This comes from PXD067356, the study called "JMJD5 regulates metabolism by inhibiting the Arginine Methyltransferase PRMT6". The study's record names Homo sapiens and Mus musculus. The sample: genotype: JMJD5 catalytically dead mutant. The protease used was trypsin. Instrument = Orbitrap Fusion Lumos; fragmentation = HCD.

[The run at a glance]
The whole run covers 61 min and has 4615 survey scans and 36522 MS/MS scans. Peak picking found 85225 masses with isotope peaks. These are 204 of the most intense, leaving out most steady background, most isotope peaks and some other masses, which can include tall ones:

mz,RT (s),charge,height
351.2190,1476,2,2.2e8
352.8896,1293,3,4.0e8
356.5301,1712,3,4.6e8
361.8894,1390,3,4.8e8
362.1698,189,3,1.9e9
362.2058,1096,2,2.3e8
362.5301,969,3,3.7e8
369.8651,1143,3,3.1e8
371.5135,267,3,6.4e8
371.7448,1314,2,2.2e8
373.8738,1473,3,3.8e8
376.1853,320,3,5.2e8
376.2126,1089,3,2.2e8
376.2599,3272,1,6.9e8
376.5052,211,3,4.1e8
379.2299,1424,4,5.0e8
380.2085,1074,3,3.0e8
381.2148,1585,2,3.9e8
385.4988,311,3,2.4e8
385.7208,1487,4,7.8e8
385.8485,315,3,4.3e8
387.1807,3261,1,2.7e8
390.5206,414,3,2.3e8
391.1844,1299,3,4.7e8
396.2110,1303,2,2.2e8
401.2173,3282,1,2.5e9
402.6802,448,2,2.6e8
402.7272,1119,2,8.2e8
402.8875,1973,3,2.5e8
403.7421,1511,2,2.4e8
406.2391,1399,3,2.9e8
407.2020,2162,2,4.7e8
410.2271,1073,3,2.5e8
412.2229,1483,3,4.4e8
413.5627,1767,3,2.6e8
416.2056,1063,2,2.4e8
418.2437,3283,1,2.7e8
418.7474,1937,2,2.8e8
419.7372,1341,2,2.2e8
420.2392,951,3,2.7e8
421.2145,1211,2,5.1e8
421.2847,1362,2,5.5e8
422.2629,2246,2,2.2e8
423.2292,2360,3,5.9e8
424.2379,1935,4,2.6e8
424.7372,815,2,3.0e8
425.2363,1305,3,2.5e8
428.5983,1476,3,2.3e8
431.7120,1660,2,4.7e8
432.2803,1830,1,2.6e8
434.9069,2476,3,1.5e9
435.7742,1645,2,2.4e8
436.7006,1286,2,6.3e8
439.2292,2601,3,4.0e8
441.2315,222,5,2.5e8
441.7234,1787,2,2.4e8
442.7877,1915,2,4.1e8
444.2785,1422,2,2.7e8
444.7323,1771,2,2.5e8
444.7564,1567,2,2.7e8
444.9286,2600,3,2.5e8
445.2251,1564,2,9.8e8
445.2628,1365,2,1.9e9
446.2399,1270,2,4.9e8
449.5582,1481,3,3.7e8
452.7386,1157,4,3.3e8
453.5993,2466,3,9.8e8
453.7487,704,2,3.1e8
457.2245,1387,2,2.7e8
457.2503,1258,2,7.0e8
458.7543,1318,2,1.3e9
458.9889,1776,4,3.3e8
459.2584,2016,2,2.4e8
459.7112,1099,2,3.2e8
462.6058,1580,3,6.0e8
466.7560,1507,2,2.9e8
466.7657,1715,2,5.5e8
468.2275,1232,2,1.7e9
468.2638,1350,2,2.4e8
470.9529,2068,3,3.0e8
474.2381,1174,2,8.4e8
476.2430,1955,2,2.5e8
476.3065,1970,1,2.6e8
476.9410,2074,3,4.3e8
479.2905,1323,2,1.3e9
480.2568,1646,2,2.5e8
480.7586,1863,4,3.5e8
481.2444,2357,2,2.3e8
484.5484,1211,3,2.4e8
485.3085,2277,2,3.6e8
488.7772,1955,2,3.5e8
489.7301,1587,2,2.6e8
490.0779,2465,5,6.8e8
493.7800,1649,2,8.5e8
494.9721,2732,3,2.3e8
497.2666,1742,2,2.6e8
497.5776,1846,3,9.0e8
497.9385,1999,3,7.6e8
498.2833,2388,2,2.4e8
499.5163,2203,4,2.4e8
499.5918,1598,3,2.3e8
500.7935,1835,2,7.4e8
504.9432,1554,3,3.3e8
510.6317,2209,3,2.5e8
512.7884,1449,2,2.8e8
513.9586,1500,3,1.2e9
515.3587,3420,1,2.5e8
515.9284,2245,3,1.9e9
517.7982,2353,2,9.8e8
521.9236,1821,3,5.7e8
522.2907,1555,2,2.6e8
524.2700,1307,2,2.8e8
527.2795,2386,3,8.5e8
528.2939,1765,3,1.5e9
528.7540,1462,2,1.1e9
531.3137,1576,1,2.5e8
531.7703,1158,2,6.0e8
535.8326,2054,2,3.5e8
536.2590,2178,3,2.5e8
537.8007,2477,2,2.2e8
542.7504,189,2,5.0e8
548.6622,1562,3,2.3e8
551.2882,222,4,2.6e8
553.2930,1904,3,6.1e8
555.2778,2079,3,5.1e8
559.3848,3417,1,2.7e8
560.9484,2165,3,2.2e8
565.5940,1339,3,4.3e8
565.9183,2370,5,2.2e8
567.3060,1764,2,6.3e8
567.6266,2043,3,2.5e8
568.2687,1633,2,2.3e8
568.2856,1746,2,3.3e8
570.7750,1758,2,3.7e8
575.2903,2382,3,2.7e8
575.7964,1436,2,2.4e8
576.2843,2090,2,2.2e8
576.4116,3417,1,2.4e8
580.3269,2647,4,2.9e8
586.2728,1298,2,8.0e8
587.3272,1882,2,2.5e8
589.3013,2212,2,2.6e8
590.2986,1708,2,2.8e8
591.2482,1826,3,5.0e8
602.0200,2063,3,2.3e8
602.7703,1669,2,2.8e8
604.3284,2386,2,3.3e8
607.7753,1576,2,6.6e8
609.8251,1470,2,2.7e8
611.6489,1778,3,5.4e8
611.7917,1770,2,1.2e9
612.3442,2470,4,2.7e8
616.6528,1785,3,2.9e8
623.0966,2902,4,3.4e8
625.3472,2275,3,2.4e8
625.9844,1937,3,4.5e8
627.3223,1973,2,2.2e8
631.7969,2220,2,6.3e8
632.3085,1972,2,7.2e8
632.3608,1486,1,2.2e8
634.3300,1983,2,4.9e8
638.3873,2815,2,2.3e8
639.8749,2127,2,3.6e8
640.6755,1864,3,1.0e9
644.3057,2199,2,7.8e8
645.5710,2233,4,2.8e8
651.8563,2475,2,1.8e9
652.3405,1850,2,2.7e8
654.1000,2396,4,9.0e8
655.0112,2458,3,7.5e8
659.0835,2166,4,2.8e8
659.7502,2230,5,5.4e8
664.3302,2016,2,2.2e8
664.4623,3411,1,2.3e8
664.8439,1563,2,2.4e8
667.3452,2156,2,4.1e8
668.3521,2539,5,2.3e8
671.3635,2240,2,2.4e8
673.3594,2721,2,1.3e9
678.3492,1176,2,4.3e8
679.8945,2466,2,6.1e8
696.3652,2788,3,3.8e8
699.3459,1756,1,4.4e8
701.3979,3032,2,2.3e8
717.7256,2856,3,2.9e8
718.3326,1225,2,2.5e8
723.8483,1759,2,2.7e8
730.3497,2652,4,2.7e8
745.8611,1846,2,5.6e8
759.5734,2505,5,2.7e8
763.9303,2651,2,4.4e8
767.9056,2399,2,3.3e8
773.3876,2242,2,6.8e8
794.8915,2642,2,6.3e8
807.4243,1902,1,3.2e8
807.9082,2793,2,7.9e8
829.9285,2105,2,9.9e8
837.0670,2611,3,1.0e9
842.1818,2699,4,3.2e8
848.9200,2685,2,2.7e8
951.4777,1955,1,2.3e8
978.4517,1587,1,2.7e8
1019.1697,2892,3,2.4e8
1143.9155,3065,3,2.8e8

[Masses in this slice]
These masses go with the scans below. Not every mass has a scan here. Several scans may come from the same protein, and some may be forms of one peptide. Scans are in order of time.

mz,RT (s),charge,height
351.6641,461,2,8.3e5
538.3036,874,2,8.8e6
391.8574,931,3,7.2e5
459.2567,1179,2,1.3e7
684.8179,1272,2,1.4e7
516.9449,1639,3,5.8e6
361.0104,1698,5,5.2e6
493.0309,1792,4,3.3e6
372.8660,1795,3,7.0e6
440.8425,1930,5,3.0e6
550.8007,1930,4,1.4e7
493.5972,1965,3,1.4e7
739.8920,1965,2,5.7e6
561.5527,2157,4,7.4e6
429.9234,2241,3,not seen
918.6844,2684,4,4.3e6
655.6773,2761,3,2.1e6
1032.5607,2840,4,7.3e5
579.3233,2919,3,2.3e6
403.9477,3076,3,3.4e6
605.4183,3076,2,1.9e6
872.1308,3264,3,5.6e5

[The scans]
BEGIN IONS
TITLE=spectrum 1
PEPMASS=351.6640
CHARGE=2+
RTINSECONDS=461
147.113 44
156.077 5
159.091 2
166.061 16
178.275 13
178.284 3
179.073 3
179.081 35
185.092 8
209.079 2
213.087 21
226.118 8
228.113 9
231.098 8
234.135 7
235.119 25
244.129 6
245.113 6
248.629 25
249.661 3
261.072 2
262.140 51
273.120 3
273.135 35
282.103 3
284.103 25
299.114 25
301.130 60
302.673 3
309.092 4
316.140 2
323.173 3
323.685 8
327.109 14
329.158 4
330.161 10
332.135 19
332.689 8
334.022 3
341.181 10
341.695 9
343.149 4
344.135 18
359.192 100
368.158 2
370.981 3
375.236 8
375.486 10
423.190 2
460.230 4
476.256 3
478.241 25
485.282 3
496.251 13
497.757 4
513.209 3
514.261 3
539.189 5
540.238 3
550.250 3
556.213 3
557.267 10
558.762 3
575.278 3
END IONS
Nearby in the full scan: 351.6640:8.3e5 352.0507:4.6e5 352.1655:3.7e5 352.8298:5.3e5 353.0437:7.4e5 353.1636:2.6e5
Sequence: unknown

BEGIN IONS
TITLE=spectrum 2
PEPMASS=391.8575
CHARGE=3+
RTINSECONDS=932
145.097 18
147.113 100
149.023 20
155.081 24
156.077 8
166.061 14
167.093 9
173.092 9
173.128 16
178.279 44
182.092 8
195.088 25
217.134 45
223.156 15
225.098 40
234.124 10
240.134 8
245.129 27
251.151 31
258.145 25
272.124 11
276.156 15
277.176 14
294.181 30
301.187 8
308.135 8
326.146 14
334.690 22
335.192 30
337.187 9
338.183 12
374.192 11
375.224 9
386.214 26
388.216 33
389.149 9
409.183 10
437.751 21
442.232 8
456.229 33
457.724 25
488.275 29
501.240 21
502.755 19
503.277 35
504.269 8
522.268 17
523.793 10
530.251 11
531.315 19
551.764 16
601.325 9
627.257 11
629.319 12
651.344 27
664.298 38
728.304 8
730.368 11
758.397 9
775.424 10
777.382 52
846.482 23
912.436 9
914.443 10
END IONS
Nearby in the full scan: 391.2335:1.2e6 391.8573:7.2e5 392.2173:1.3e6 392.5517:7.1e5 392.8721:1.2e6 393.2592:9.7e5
Sequence: ATSHIC[Carbamidomethyl]EVEK 99%
Marked peaks: a2 145.097; y1 147.113; b2-18 155.081; b2 173.092; y2-18 258.145; y2 276.156; TSH-18 internal 308.135; TSH internal 326.146; SHI internal 338.183; y3 375.224; C[Carbamidomethyl]EV internal 389.149; y7^2 457.724; y8^2 501.240; y4 504.269; y9^2 551.764; y5 664.298; y6 777.382; y7 914.443

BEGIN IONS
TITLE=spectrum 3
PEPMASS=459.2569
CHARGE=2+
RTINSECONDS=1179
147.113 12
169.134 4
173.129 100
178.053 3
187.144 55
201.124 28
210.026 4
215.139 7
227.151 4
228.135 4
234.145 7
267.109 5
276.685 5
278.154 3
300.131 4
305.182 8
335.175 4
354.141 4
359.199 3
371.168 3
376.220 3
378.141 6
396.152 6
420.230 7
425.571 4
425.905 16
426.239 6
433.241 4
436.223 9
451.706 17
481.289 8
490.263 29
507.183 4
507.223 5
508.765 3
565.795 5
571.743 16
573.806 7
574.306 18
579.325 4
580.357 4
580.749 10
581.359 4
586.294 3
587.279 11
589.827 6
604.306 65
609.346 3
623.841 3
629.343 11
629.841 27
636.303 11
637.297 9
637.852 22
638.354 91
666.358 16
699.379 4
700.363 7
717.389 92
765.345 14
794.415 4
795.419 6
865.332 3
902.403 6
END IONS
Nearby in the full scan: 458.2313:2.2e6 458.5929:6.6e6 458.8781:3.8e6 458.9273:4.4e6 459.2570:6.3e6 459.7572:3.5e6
Sequence: SIINGGAASK 99%
Marked peaks: y1 147.113; a2 173.129; b2 201.124; IN internal 228.135; y2 234.145; NGGA internal 300.131; y3 305.182; y8^2 359.199; y4 376.220; y5 433.241; y6 490.263; y7-18 586.294; y7-17 587.279; y7 604.306; b8-18 666.358; y8-18 699.379; y8-17 700.363; y8 717.389
Probable co-eluting peptide: TLEEHEAETGMK [z=3] - b2 215.139; y2 278.154; y3 335.175; y4 436.223; y6 636.303; y7 765.345; y8 902.403

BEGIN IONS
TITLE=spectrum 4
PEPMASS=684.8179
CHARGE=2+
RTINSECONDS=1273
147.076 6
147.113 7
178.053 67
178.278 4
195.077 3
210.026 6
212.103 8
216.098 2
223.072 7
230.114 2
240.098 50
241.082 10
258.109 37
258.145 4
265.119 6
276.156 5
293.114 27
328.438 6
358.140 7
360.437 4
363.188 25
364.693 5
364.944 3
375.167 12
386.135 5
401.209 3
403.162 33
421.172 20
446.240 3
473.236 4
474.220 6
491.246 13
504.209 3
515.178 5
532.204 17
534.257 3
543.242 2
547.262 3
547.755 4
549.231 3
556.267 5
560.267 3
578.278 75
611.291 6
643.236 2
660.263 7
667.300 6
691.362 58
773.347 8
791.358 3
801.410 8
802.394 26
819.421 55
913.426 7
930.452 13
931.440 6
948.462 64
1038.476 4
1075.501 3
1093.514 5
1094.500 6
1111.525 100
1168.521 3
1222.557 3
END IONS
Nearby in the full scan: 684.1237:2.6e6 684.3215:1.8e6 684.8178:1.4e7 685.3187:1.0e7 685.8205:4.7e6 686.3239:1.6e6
Sequence: EQYEQLSQSEK 99%
Marked peaks: y1 147.113; SQ internal 216.098; a2 230.114; b2-18 240.098; b2-17 241.082; b2 258.109; y2-18 258.145; YE-28 internal 265.119; y2 276.156; YE internal 293.114; y3 363.188; y7-18^2 401.209; b3-18 403.162; b3 421.172; y4-18 473.236; y4-17 474.220; y4 491.246; b4-18 532.204; YEQL internal 534.257; y9-18^2 547.262; y9-17^2 547.755; QYEQ internal 549.231; y9^2 556.267; y5-18 560.267; y5 578.278; y10-18^2 611.291; b5-18 660.263; y6 691.362; b6-18 773.347; b6 791.358; y7-18 801.410; y7-17 802.394; y7 819.421; y8-18 930.452; y8-17 931.440; y8 948.462; y9-18 1093.514; y9-17 1094.500; y9 1111.525; y10-17 1222.557

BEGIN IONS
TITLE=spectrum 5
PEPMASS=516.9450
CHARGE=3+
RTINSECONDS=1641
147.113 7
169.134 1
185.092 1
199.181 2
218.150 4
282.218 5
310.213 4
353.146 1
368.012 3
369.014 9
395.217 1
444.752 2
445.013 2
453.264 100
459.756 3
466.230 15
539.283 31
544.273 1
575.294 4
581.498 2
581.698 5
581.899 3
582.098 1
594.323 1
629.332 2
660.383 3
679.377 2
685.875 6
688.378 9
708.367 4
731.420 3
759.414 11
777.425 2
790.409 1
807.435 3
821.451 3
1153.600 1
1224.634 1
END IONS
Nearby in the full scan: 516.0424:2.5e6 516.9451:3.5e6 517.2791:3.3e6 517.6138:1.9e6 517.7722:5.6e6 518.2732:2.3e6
Sequence: not identified

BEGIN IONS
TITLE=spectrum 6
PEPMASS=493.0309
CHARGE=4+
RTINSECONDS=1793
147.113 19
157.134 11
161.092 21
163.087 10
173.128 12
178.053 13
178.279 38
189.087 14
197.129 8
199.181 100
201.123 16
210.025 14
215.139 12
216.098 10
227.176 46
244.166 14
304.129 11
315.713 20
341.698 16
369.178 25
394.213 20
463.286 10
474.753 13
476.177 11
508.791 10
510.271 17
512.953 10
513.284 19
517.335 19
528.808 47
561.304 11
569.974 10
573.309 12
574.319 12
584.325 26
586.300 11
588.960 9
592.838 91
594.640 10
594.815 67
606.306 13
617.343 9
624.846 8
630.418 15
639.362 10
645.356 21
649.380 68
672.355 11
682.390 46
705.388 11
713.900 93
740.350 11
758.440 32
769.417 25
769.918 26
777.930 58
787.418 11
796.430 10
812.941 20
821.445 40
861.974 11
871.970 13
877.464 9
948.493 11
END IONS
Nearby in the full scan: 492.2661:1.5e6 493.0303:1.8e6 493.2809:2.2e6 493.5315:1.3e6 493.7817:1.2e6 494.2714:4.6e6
Sequence: LLTSQELQMQRQIRPK 99%
Marked peaks: y1 147.113; TS-28 internal 161.092; TS internal 189.087; LT-18 internal 197.129; a2 199.181; LT internal 215.139; SQ internal 216.098; b2 227.176; y2 244.166; y7^2 463.286; y8^2 528.808; y9-17^2 584.325; y9^2 592.838; y10^2 649.380; b6 672.355; y11-17^2 705.388; y11^2 713.900; y12-17^2 769.417; y12-17^2 iso1 769.918; y12^2 777.930; y13^2 821.445; y14^2 871.970

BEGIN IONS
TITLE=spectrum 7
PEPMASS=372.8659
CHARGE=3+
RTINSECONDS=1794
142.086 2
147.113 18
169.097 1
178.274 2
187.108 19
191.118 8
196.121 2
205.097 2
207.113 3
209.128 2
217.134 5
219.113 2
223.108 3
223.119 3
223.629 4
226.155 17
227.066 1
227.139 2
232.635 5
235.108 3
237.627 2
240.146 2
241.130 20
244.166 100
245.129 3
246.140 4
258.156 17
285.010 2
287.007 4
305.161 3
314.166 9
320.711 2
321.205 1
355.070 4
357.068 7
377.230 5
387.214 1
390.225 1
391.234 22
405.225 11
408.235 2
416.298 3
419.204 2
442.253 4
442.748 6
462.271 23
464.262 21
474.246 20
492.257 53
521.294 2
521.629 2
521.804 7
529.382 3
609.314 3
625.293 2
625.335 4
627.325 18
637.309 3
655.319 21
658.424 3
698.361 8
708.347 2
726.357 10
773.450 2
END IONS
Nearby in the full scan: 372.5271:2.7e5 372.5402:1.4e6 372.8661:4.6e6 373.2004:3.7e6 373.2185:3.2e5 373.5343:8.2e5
Sequence: TRFSYAFPK 99%
Marked peaks: y1 147.113; AF-28 internal 191.118; y3^2 196.121; FS-28 internal 207.113; FP-28 internal 217.134; AF internal 219.113; y2-18 226.155; y2-17 227.139; FS internal 235.108; b4-18^2 237.627; b2-18 240.146; b2-17 241.130; y2 244.166; FP internal 245.129; b2 258.156; a3 377.230; b3-18 387.214; y3 391.234; b3 405.225; y4 462.271; a4 464.262; b4-18 474.246; b4 492.257; y5 625.335; a5 627.325; b5-18 637.309; b5 655.319; a6 698.361; b6-18 708.347; b6 726.357

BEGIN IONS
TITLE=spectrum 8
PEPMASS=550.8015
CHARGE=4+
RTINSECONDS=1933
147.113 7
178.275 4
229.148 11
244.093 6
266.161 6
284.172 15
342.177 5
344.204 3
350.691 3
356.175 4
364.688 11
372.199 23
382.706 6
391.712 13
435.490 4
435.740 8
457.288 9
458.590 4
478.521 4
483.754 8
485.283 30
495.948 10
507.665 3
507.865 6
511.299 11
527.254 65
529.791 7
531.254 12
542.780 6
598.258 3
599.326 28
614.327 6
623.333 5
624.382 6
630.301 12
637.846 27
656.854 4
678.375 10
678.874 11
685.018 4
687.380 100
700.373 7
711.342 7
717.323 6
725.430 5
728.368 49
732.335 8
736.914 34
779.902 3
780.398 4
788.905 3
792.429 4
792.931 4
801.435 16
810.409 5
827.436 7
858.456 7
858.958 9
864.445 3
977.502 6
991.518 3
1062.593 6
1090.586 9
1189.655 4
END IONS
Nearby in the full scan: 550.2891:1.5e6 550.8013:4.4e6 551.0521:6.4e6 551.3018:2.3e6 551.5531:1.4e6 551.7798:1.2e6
Sequence: GRSAINEVVTREYTINIHK 99%
Marked peaks: y1 147.113; NE internal 244.093; y2-18 266.161; y2 284.172; a4 344.204; b7-17^2 356.175; b7^2 364.688; b4 372.199; a5 457.288; y11^3 458.590; b5 485.283; y4 511.299; b6 599.326; y5 624.382; y10^2 637.846; b12^2 656.854; y11-18^2 678.375; y11-17^2 678.874; y11^2 687.380; a7 700.373; b7-17 711.342; y6 725.430; b7 728.368; y12^2 736.914; b14-18^2 779.902; b14-17^2 780.398; b14^2 788.905; y13-18^2 792.429; y13-18^2 iso1 792.931; y13^2 801.435; b8-17 810.409; b8 827.436; y14^2 858.456; y14^2 iso1 858.958

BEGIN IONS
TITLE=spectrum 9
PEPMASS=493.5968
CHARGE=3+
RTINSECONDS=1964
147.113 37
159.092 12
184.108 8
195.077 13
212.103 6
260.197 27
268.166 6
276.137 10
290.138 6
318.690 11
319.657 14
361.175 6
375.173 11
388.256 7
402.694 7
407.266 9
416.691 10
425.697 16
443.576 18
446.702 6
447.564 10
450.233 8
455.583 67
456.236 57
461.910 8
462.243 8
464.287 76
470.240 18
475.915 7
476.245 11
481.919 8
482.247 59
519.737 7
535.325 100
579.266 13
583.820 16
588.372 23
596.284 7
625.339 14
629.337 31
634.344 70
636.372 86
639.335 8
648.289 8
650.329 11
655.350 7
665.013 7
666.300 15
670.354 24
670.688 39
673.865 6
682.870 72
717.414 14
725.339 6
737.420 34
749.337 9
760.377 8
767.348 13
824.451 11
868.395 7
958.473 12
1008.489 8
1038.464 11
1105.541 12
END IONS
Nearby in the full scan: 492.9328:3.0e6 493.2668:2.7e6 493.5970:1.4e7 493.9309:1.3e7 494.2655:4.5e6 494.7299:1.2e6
Sequence: NPTRWSTTAGFLK 99%
Marked peaks: y1 147.113; imm(W) 159.092; a2 184.108; b2-17 195.077; b2 212.103; y2 260.197; y5^2 268.166; AGF internal 276.137; STT internal 290.138; y6^2 318.690; b5-17^2 319.657; STTA internal 361.175; y3 407.266; y12^3 455.583; y4 464.287; y5 535.325; y10^2 583.820; y11-18^2 625.339; y11^2 634.344; y6 636.372; y12-18^2 673.865; y12^2 682.870; b6-17 725.339; y7 737.420; y8 824.451

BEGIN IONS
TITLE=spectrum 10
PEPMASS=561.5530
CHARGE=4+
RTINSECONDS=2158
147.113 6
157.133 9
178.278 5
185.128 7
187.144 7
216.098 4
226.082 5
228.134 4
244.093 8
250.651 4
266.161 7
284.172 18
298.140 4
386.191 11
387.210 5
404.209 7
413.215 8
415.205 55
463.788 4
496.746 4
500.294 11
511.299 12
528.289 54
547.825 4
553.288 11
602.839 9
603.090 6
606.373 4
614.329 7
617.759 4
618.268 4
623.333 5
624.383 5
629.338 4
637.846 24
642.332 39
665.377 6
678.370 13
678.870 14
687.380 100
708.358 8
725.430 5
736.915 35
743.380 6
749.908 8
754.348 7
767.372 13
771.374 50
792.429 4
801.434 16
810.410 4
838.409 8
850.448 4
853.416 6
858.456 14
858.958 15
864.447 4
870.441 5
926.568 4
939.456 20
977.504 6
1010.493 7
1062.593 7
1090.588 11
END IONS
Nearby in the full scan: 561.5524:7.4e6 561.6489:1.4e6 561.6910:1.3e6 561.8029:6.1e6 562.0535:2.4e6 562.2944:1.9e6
Against scan 8, this peptide measures about 43.01 Da heavier. Recurring here: that scan's y4, y5, y6, y10^2, y11^2, y12^2, y13^2 and y14^2. Shifted by that mass, divided by the ion's charge: scan 8's b4 to 415.205, b5 to 528.289, b6 to 642.332, b7 to 771.374, b7^2 to 386.191.
Sequence: [Carbamyl]-GRSAINEVVTREYTINIHK 75%; alternatively none of these 25%
Marked peaks: y1 147.113; AI-28 internal 157.133; AI internal 185.128; NE-28 internal 216.098; NE-18 internal 226.082; IN internal 228.134; NE internal 244.093; y2-18 266.161; y2 284.172; b7^2 386.191; a4 387.210; b4 415.205; a5 500.294; y4 511.299; b5 528.289; y5 624.383; y10-17^2 629.338; y10^2 637.846; b6 642.332; y11-18^2 678.370; y11-17^2 678.870; y11^2 687.380; y6 725.430; y12^2 736.915; a7 743.380; b7-17 754.348; b7 771.374; y13-18^2 792.429; y13^2 801.434; b14^2 810.410; b8-17 853.416; y14^2 858.456; y14^2 iso1 858.958; b8 870.441

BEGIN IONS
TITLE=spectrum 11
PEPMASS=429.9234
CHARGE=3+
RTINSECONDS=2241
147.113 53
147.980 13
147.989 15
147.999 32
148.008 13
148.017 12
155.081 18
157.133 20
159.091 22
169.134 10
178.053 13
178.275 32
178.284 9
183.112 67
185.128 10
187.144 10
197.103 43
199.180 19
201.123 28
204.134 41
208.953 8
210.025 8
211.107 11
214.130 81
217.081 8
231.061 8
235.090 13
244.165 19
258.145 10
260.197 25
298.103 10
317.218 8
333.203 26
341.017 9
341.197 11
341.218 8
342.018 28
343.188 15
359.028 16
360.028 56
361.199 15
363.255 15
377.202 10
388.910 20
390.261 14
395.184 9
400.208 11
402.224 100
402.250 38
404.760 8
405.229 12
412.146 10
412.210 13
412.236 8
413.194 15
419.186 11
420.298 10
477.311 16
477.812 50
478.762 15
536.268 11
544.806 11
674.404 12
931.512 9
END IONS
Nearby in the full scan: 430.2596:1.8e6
Sequence: no confident match

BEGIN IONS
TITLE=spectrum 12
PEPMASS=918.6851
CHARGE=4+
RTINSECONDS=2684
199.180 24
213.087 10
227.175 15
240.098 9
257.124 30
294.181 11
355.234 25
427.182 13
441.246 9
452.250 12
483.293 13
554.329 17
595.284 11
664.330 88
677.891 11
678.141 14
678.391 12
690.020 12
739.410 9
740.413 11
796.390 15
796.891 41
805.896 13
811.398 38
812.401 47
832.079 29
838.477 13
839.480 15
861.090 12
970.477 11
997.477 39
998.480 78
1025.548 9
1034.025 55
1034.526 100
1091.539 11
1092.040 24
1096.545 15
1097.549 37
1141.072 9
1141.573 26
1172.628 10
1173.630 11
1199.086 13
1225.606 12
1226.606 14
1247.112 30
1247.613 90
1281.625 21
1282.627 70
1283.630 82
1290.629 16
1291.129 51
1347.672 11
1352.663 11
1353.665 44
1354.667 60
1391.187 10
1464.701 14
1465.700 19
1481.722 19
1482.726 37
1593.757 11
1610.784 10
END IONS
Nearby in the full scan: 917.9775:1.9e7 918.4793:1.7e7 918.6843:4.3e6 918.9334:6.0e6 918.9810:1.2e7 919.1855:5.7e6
Sequence: AAISDSADC[Carbamidomethyl]SLSPDVDPVLAFQREGFGRQSMSEK at M+1 60%; alternatively none of these 40%
Marked peaks: y18^2 1034.025; y18^2 iso1 1034.526; y19^2 1091.539; y19^2 iso1 1092.040; y20^2 1141.072; y20^2 iso1 1141.573; y22^2 1247.112; y22^2 iso1 1247.613; y23-18^2 1281.625; y23^2 1290.629; y23^2 iso1 1291.129

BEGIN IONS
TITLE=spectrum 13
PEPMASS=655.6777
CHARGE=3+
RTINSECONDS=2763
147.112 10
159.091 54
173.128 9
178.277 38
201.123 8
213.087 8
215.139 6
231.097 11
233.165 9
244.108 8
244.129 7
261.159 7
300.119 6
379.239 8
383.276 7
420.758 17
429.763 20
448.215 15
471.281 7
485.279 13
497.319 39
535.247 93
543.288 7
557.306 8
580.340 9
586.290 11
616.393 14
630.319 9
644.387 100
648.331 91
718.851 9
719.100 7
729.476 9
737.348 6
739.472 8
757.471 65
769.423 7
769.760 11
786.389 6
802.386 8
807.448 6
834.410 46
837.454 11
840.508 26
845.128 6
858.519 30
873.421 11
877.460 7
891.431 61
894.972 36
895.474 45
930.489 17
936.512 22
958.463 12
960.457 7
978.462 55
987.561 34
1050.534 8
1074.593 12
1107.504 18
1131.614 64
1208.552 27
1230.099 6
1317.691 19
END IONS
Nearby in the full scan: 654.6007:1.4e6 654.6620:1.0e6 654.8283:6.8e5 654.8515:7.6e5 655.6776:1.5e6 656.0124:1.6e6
Sequence: RILNFLTESGWISRDAS 99%
Marked peaks: imm(W) 159.091; IS-28 internal 173.128; IS internal 201.123; TE-18 internal 213.087; LT internal 215.139; TE internal 231.097; FL-28 internal 233.165; GW internal 244.108; FL internal 261.159; b6^2 379.239; b3 383.276; b7-18^2 420.758; b7^2 429.763; y4 448.215; b8-18^2 485.279; b4 497.319; y5 535.247; b10-18^2 557.306; a5 616.393; y6-18 630.319; b5 644.387; y6 648.331; a6 729.476; b6 757.471; y7 834.410; b14^2 837.454; b7-18 840.508; b7 858.519; y8-18 873.421; y8 891.431; b15^2 894.972; b15^2 iso1 895.474; b16^2 930.489; y9-18 960.457; y9 978.462; b8 987.561; b9 1074.593; y10 1107.504; b10 1131.614; y11 1208.552; b11 1317.691

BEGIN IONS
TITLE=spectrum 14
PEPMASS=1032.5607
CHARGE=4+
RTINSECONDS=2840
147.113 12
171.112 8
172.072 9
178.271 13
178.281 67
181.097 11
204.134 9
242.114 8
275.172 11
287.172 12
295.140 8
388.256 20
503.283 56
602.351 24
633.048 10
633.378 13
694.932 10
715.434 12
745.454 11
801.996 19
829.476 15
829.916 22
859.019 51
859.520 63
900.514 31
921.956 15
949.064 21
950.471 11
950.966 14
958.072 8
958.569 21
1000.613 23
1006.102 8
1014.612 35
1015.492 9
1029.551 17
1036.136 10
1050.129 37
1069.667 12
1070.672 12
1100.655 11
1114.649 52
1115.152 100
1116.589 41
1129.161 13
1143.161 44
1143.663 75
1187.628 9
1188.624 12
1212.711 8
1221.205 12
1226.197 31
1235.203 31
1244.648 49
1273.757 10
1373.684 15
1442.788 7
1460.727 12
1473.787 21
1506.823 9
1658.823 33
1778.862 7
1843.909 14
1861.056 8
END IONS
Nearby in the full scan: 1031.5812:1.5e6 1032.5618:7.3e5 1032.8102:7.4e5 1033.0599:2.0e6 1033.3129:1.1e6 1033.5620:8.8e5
Sequence: [Acetyl]-MLARRKPVLPALTINPTIAEGPSPTSEGASEANLVDLQK 90%; alternatively MLARRK[Acetyl]PVLPALTINPTIAEGPSPTSEGASEANLVDLQK 5%
Marked peaks for the leading candidate: y1 147.113; GPS internal 242.114; y2 275.172; y3 388.256; y4 503.283; y5 602.351; b12^2 694.932; y6 715.434; b13^2 745.454; b14^2 801.996; y7 829.476; y16^2 829.916; b15^2 859.019; b15^2 iso1 859.520; y8 900.514; y18^2 921.956; b17-18^2 949.064; y19^2 950.471; y19^2 iso1 950.966; b17^2 958.072; b18-17^2 1006.102; b18^2 1014.612; y9 1029.551; b19^2 1050.129; b20^2 1114.649; b20^2 iso1 1115.152; y10 1116.589; b21^2 1143.161; b21^2 iso1 1143.663; y11 1187.628; y11 iso1 1188.624; b23-18^2 1226.197; b23^2 1235.203; y12 1244.648; y13 1373.684; y14 1460.727; y16 1658.823

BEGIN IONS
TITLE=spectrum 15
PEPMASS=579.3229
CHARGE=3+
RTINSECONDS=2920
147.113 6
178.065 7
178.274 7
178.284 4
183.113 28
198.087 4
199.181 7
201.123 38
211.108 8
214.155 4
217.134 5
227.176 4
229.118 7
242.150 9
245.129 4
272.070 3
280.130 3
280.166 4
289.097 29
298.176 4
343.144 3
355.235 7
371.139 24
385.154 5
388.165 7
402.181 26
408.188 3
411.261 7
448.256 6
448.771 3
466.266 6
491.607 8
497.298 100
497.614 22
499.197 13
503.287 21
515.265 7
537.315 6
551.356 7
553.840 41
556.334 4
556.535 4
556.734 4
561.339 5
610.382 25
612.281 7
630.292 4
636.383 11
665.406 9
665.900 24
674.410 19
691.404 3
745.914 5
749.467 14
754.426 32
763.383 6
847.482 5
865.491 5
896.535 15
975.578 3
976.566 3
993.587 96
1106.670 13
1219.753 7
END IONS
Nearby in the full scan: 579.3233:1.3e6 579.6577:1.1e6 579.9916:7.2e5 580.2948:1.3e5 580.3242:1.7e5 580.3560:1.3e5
Sequence: EVC[Carbamidomethyl]QLLPFLVRYAK 99%
Marked peaks: y1 147.113; LL-28 internal 199.181; a2 201.123; b2-18 211.108; QL-28 internal 214.155; PF-28 internal 217.134; LL internal 227.176; b2 229.118; QL internal 242.150; PF internal 245.129; C[Carbamidomethyl]Q internal 289.097; QLL internal 355.235; b3-18 371.139; VC[Carbamidomethyl]Q internal 388.165; C[Carbamidomethyl]QL internal 402.181; y7^2 448.771; y8^2 497.298; b4-18 499.197; y12^3 503.287; C[Carbamidomethyl]QLL internal 515.265; y4 537.315; y9^2 553.840; y10^2 610.382; b5-18 612.281; b5 630.292; y5 636.383; y11-17^2 665.900; y11^2 674.410; y12-17^2 745.914; y6 749.467; y12^2 754.426; y7 896.535; y8-17 976.566; y8 993.587; y9 1106.670; y10 1219.753

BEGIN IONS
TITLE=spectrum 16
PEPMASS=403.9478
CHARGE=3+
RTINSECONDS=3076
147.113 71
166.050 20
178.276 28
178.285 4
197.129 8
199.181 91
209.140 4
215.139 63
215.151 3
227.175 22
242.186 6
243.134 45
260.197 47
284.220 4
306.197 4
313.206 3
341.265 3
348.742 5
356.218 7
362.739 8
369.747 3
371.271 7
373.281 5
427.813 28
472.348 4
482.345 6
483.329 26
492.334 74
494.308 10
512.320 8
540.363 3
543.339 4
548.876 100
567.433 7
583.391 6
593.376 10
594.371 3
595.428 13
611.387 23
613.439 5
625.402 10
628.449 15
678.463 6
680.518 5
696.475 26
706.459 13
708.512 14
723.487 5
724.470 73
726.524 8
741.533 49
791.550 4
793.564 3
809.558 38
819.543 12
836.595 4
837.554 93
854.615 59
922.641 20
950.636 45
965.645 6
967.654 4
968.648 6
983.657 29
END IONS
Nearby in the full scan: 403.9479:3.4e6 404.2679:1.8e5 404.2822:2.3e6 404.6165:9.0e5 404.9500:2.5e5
Sequence: ILEIIRVILK 99%
Marked peaks: y1 147.113; a2 199.181; LE-28 internal 215.139; b2 227.175; y2-18 242.186; LE internal 243.134; y2 260.197; b3 356.218; b6^2 369.747; y6^2 371.271; y3 373.281; y7^2 427.813; y4 472.348; IIRV internal 482.345; y8-18^2 483.329; y8^2 492.334; EIIR internal 512.320; y9-17^2 540.363; y9^2 548.876; y5 628.449; y6 741.533; a7 809.558; b7-18 819.543; b7 837.554; y7 854.615; a8 922.641; b8 950.636; y8-18 965.645; y8 983.657

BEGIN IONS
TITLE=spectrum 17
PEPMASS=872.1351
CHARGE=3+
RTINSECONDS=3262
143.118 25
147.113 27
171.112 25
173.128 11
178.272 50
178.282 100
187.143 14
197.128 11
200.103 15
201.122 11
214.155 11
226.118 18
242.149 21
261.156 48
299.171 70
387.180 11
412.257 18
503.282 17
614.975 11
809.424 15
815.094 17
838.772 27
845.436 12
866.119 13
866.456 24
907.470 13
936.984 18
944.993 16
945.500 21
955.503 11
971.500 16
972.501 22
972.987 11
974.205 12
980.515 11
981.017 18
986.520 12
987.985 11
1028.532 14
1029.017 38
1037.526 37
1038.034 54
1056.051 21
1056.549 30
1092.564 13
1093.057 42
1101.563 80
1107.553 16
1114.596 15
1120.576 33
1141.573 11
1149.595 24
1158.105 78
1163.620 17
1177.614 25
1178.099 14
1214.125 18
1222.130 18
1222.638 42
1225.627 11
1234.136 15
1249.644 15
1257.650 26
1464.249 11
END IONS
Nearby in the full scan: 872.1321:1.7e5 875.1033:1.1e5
Sequence: none found

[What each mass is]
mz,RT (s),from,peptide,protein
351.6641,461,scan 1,not assigned,-
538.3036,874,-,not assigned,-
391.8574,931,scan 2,ATSHIC[Carbamidomethyl]EVEK,CLIP2
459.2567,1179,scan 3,SIINGGAASK,PARD3
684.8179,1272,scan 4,EQYEQLSQSEK,PARD3
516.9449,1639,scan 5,not assigned,-
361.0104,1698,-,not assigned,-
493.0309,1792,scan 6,LLTSQELQMQRQIRPK,SETX
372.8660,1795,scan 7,TRFSYAFPK,CCNC
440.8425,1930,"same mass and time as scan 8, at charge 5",GRSAINEVVTREYTINIHK,RPL31
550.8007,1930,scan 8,GRSAINEVVTREYTINIHK,RPL31
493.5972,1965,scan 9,NPTRWSTTAGFLK,PARD3
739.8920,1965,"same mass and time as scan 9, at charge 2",NPTRWSTTAGFLK,PARD3
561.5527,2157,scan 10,[Carbamyl]-GRSAINEVVTREYTINIHK (uncertain),"RPL31, if the peptide is right"
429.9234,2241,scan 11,not assigned,-
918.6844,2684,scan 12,AAISDSADC[Carbamidomethyl]SLSPDVDPVLAFQREGFGRQSMSEK at M+1 (uncertain),"PARD3, if the peptide is right"
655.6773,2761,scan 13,RILNFLTESGWISRDAS,TADA2B
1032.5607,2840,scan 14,[Acetyl]-MLARRKPVLPALTINPTIAEGPSPTSEGASEANLVDLQK (site uncertain),MAP2K2
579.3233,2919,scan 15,EVC[Carbamidomethyl]QLLPFLVRYAK,NCDN
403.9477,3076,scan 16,ILEIIRVILK,CCNC
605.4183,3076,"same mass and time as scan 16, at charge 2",ILEIIRVILK,CCNC
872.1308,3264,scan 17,not assigned,-

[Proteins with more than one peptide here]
- Scans 3, 4 and 9: 3 peptides of Partitioning defective 3 homolog (PARD3, Q8TEW0). These scans cover residues 169-181, 364-374 and 623-632 of its 1356 residues. Scan 12 may belong here too.
- Scans 7 and 16: 2 peptides of Cyclin-C (CCNC, P24863). These scans cover residues 118-126 and 227-236 of its 283 residues.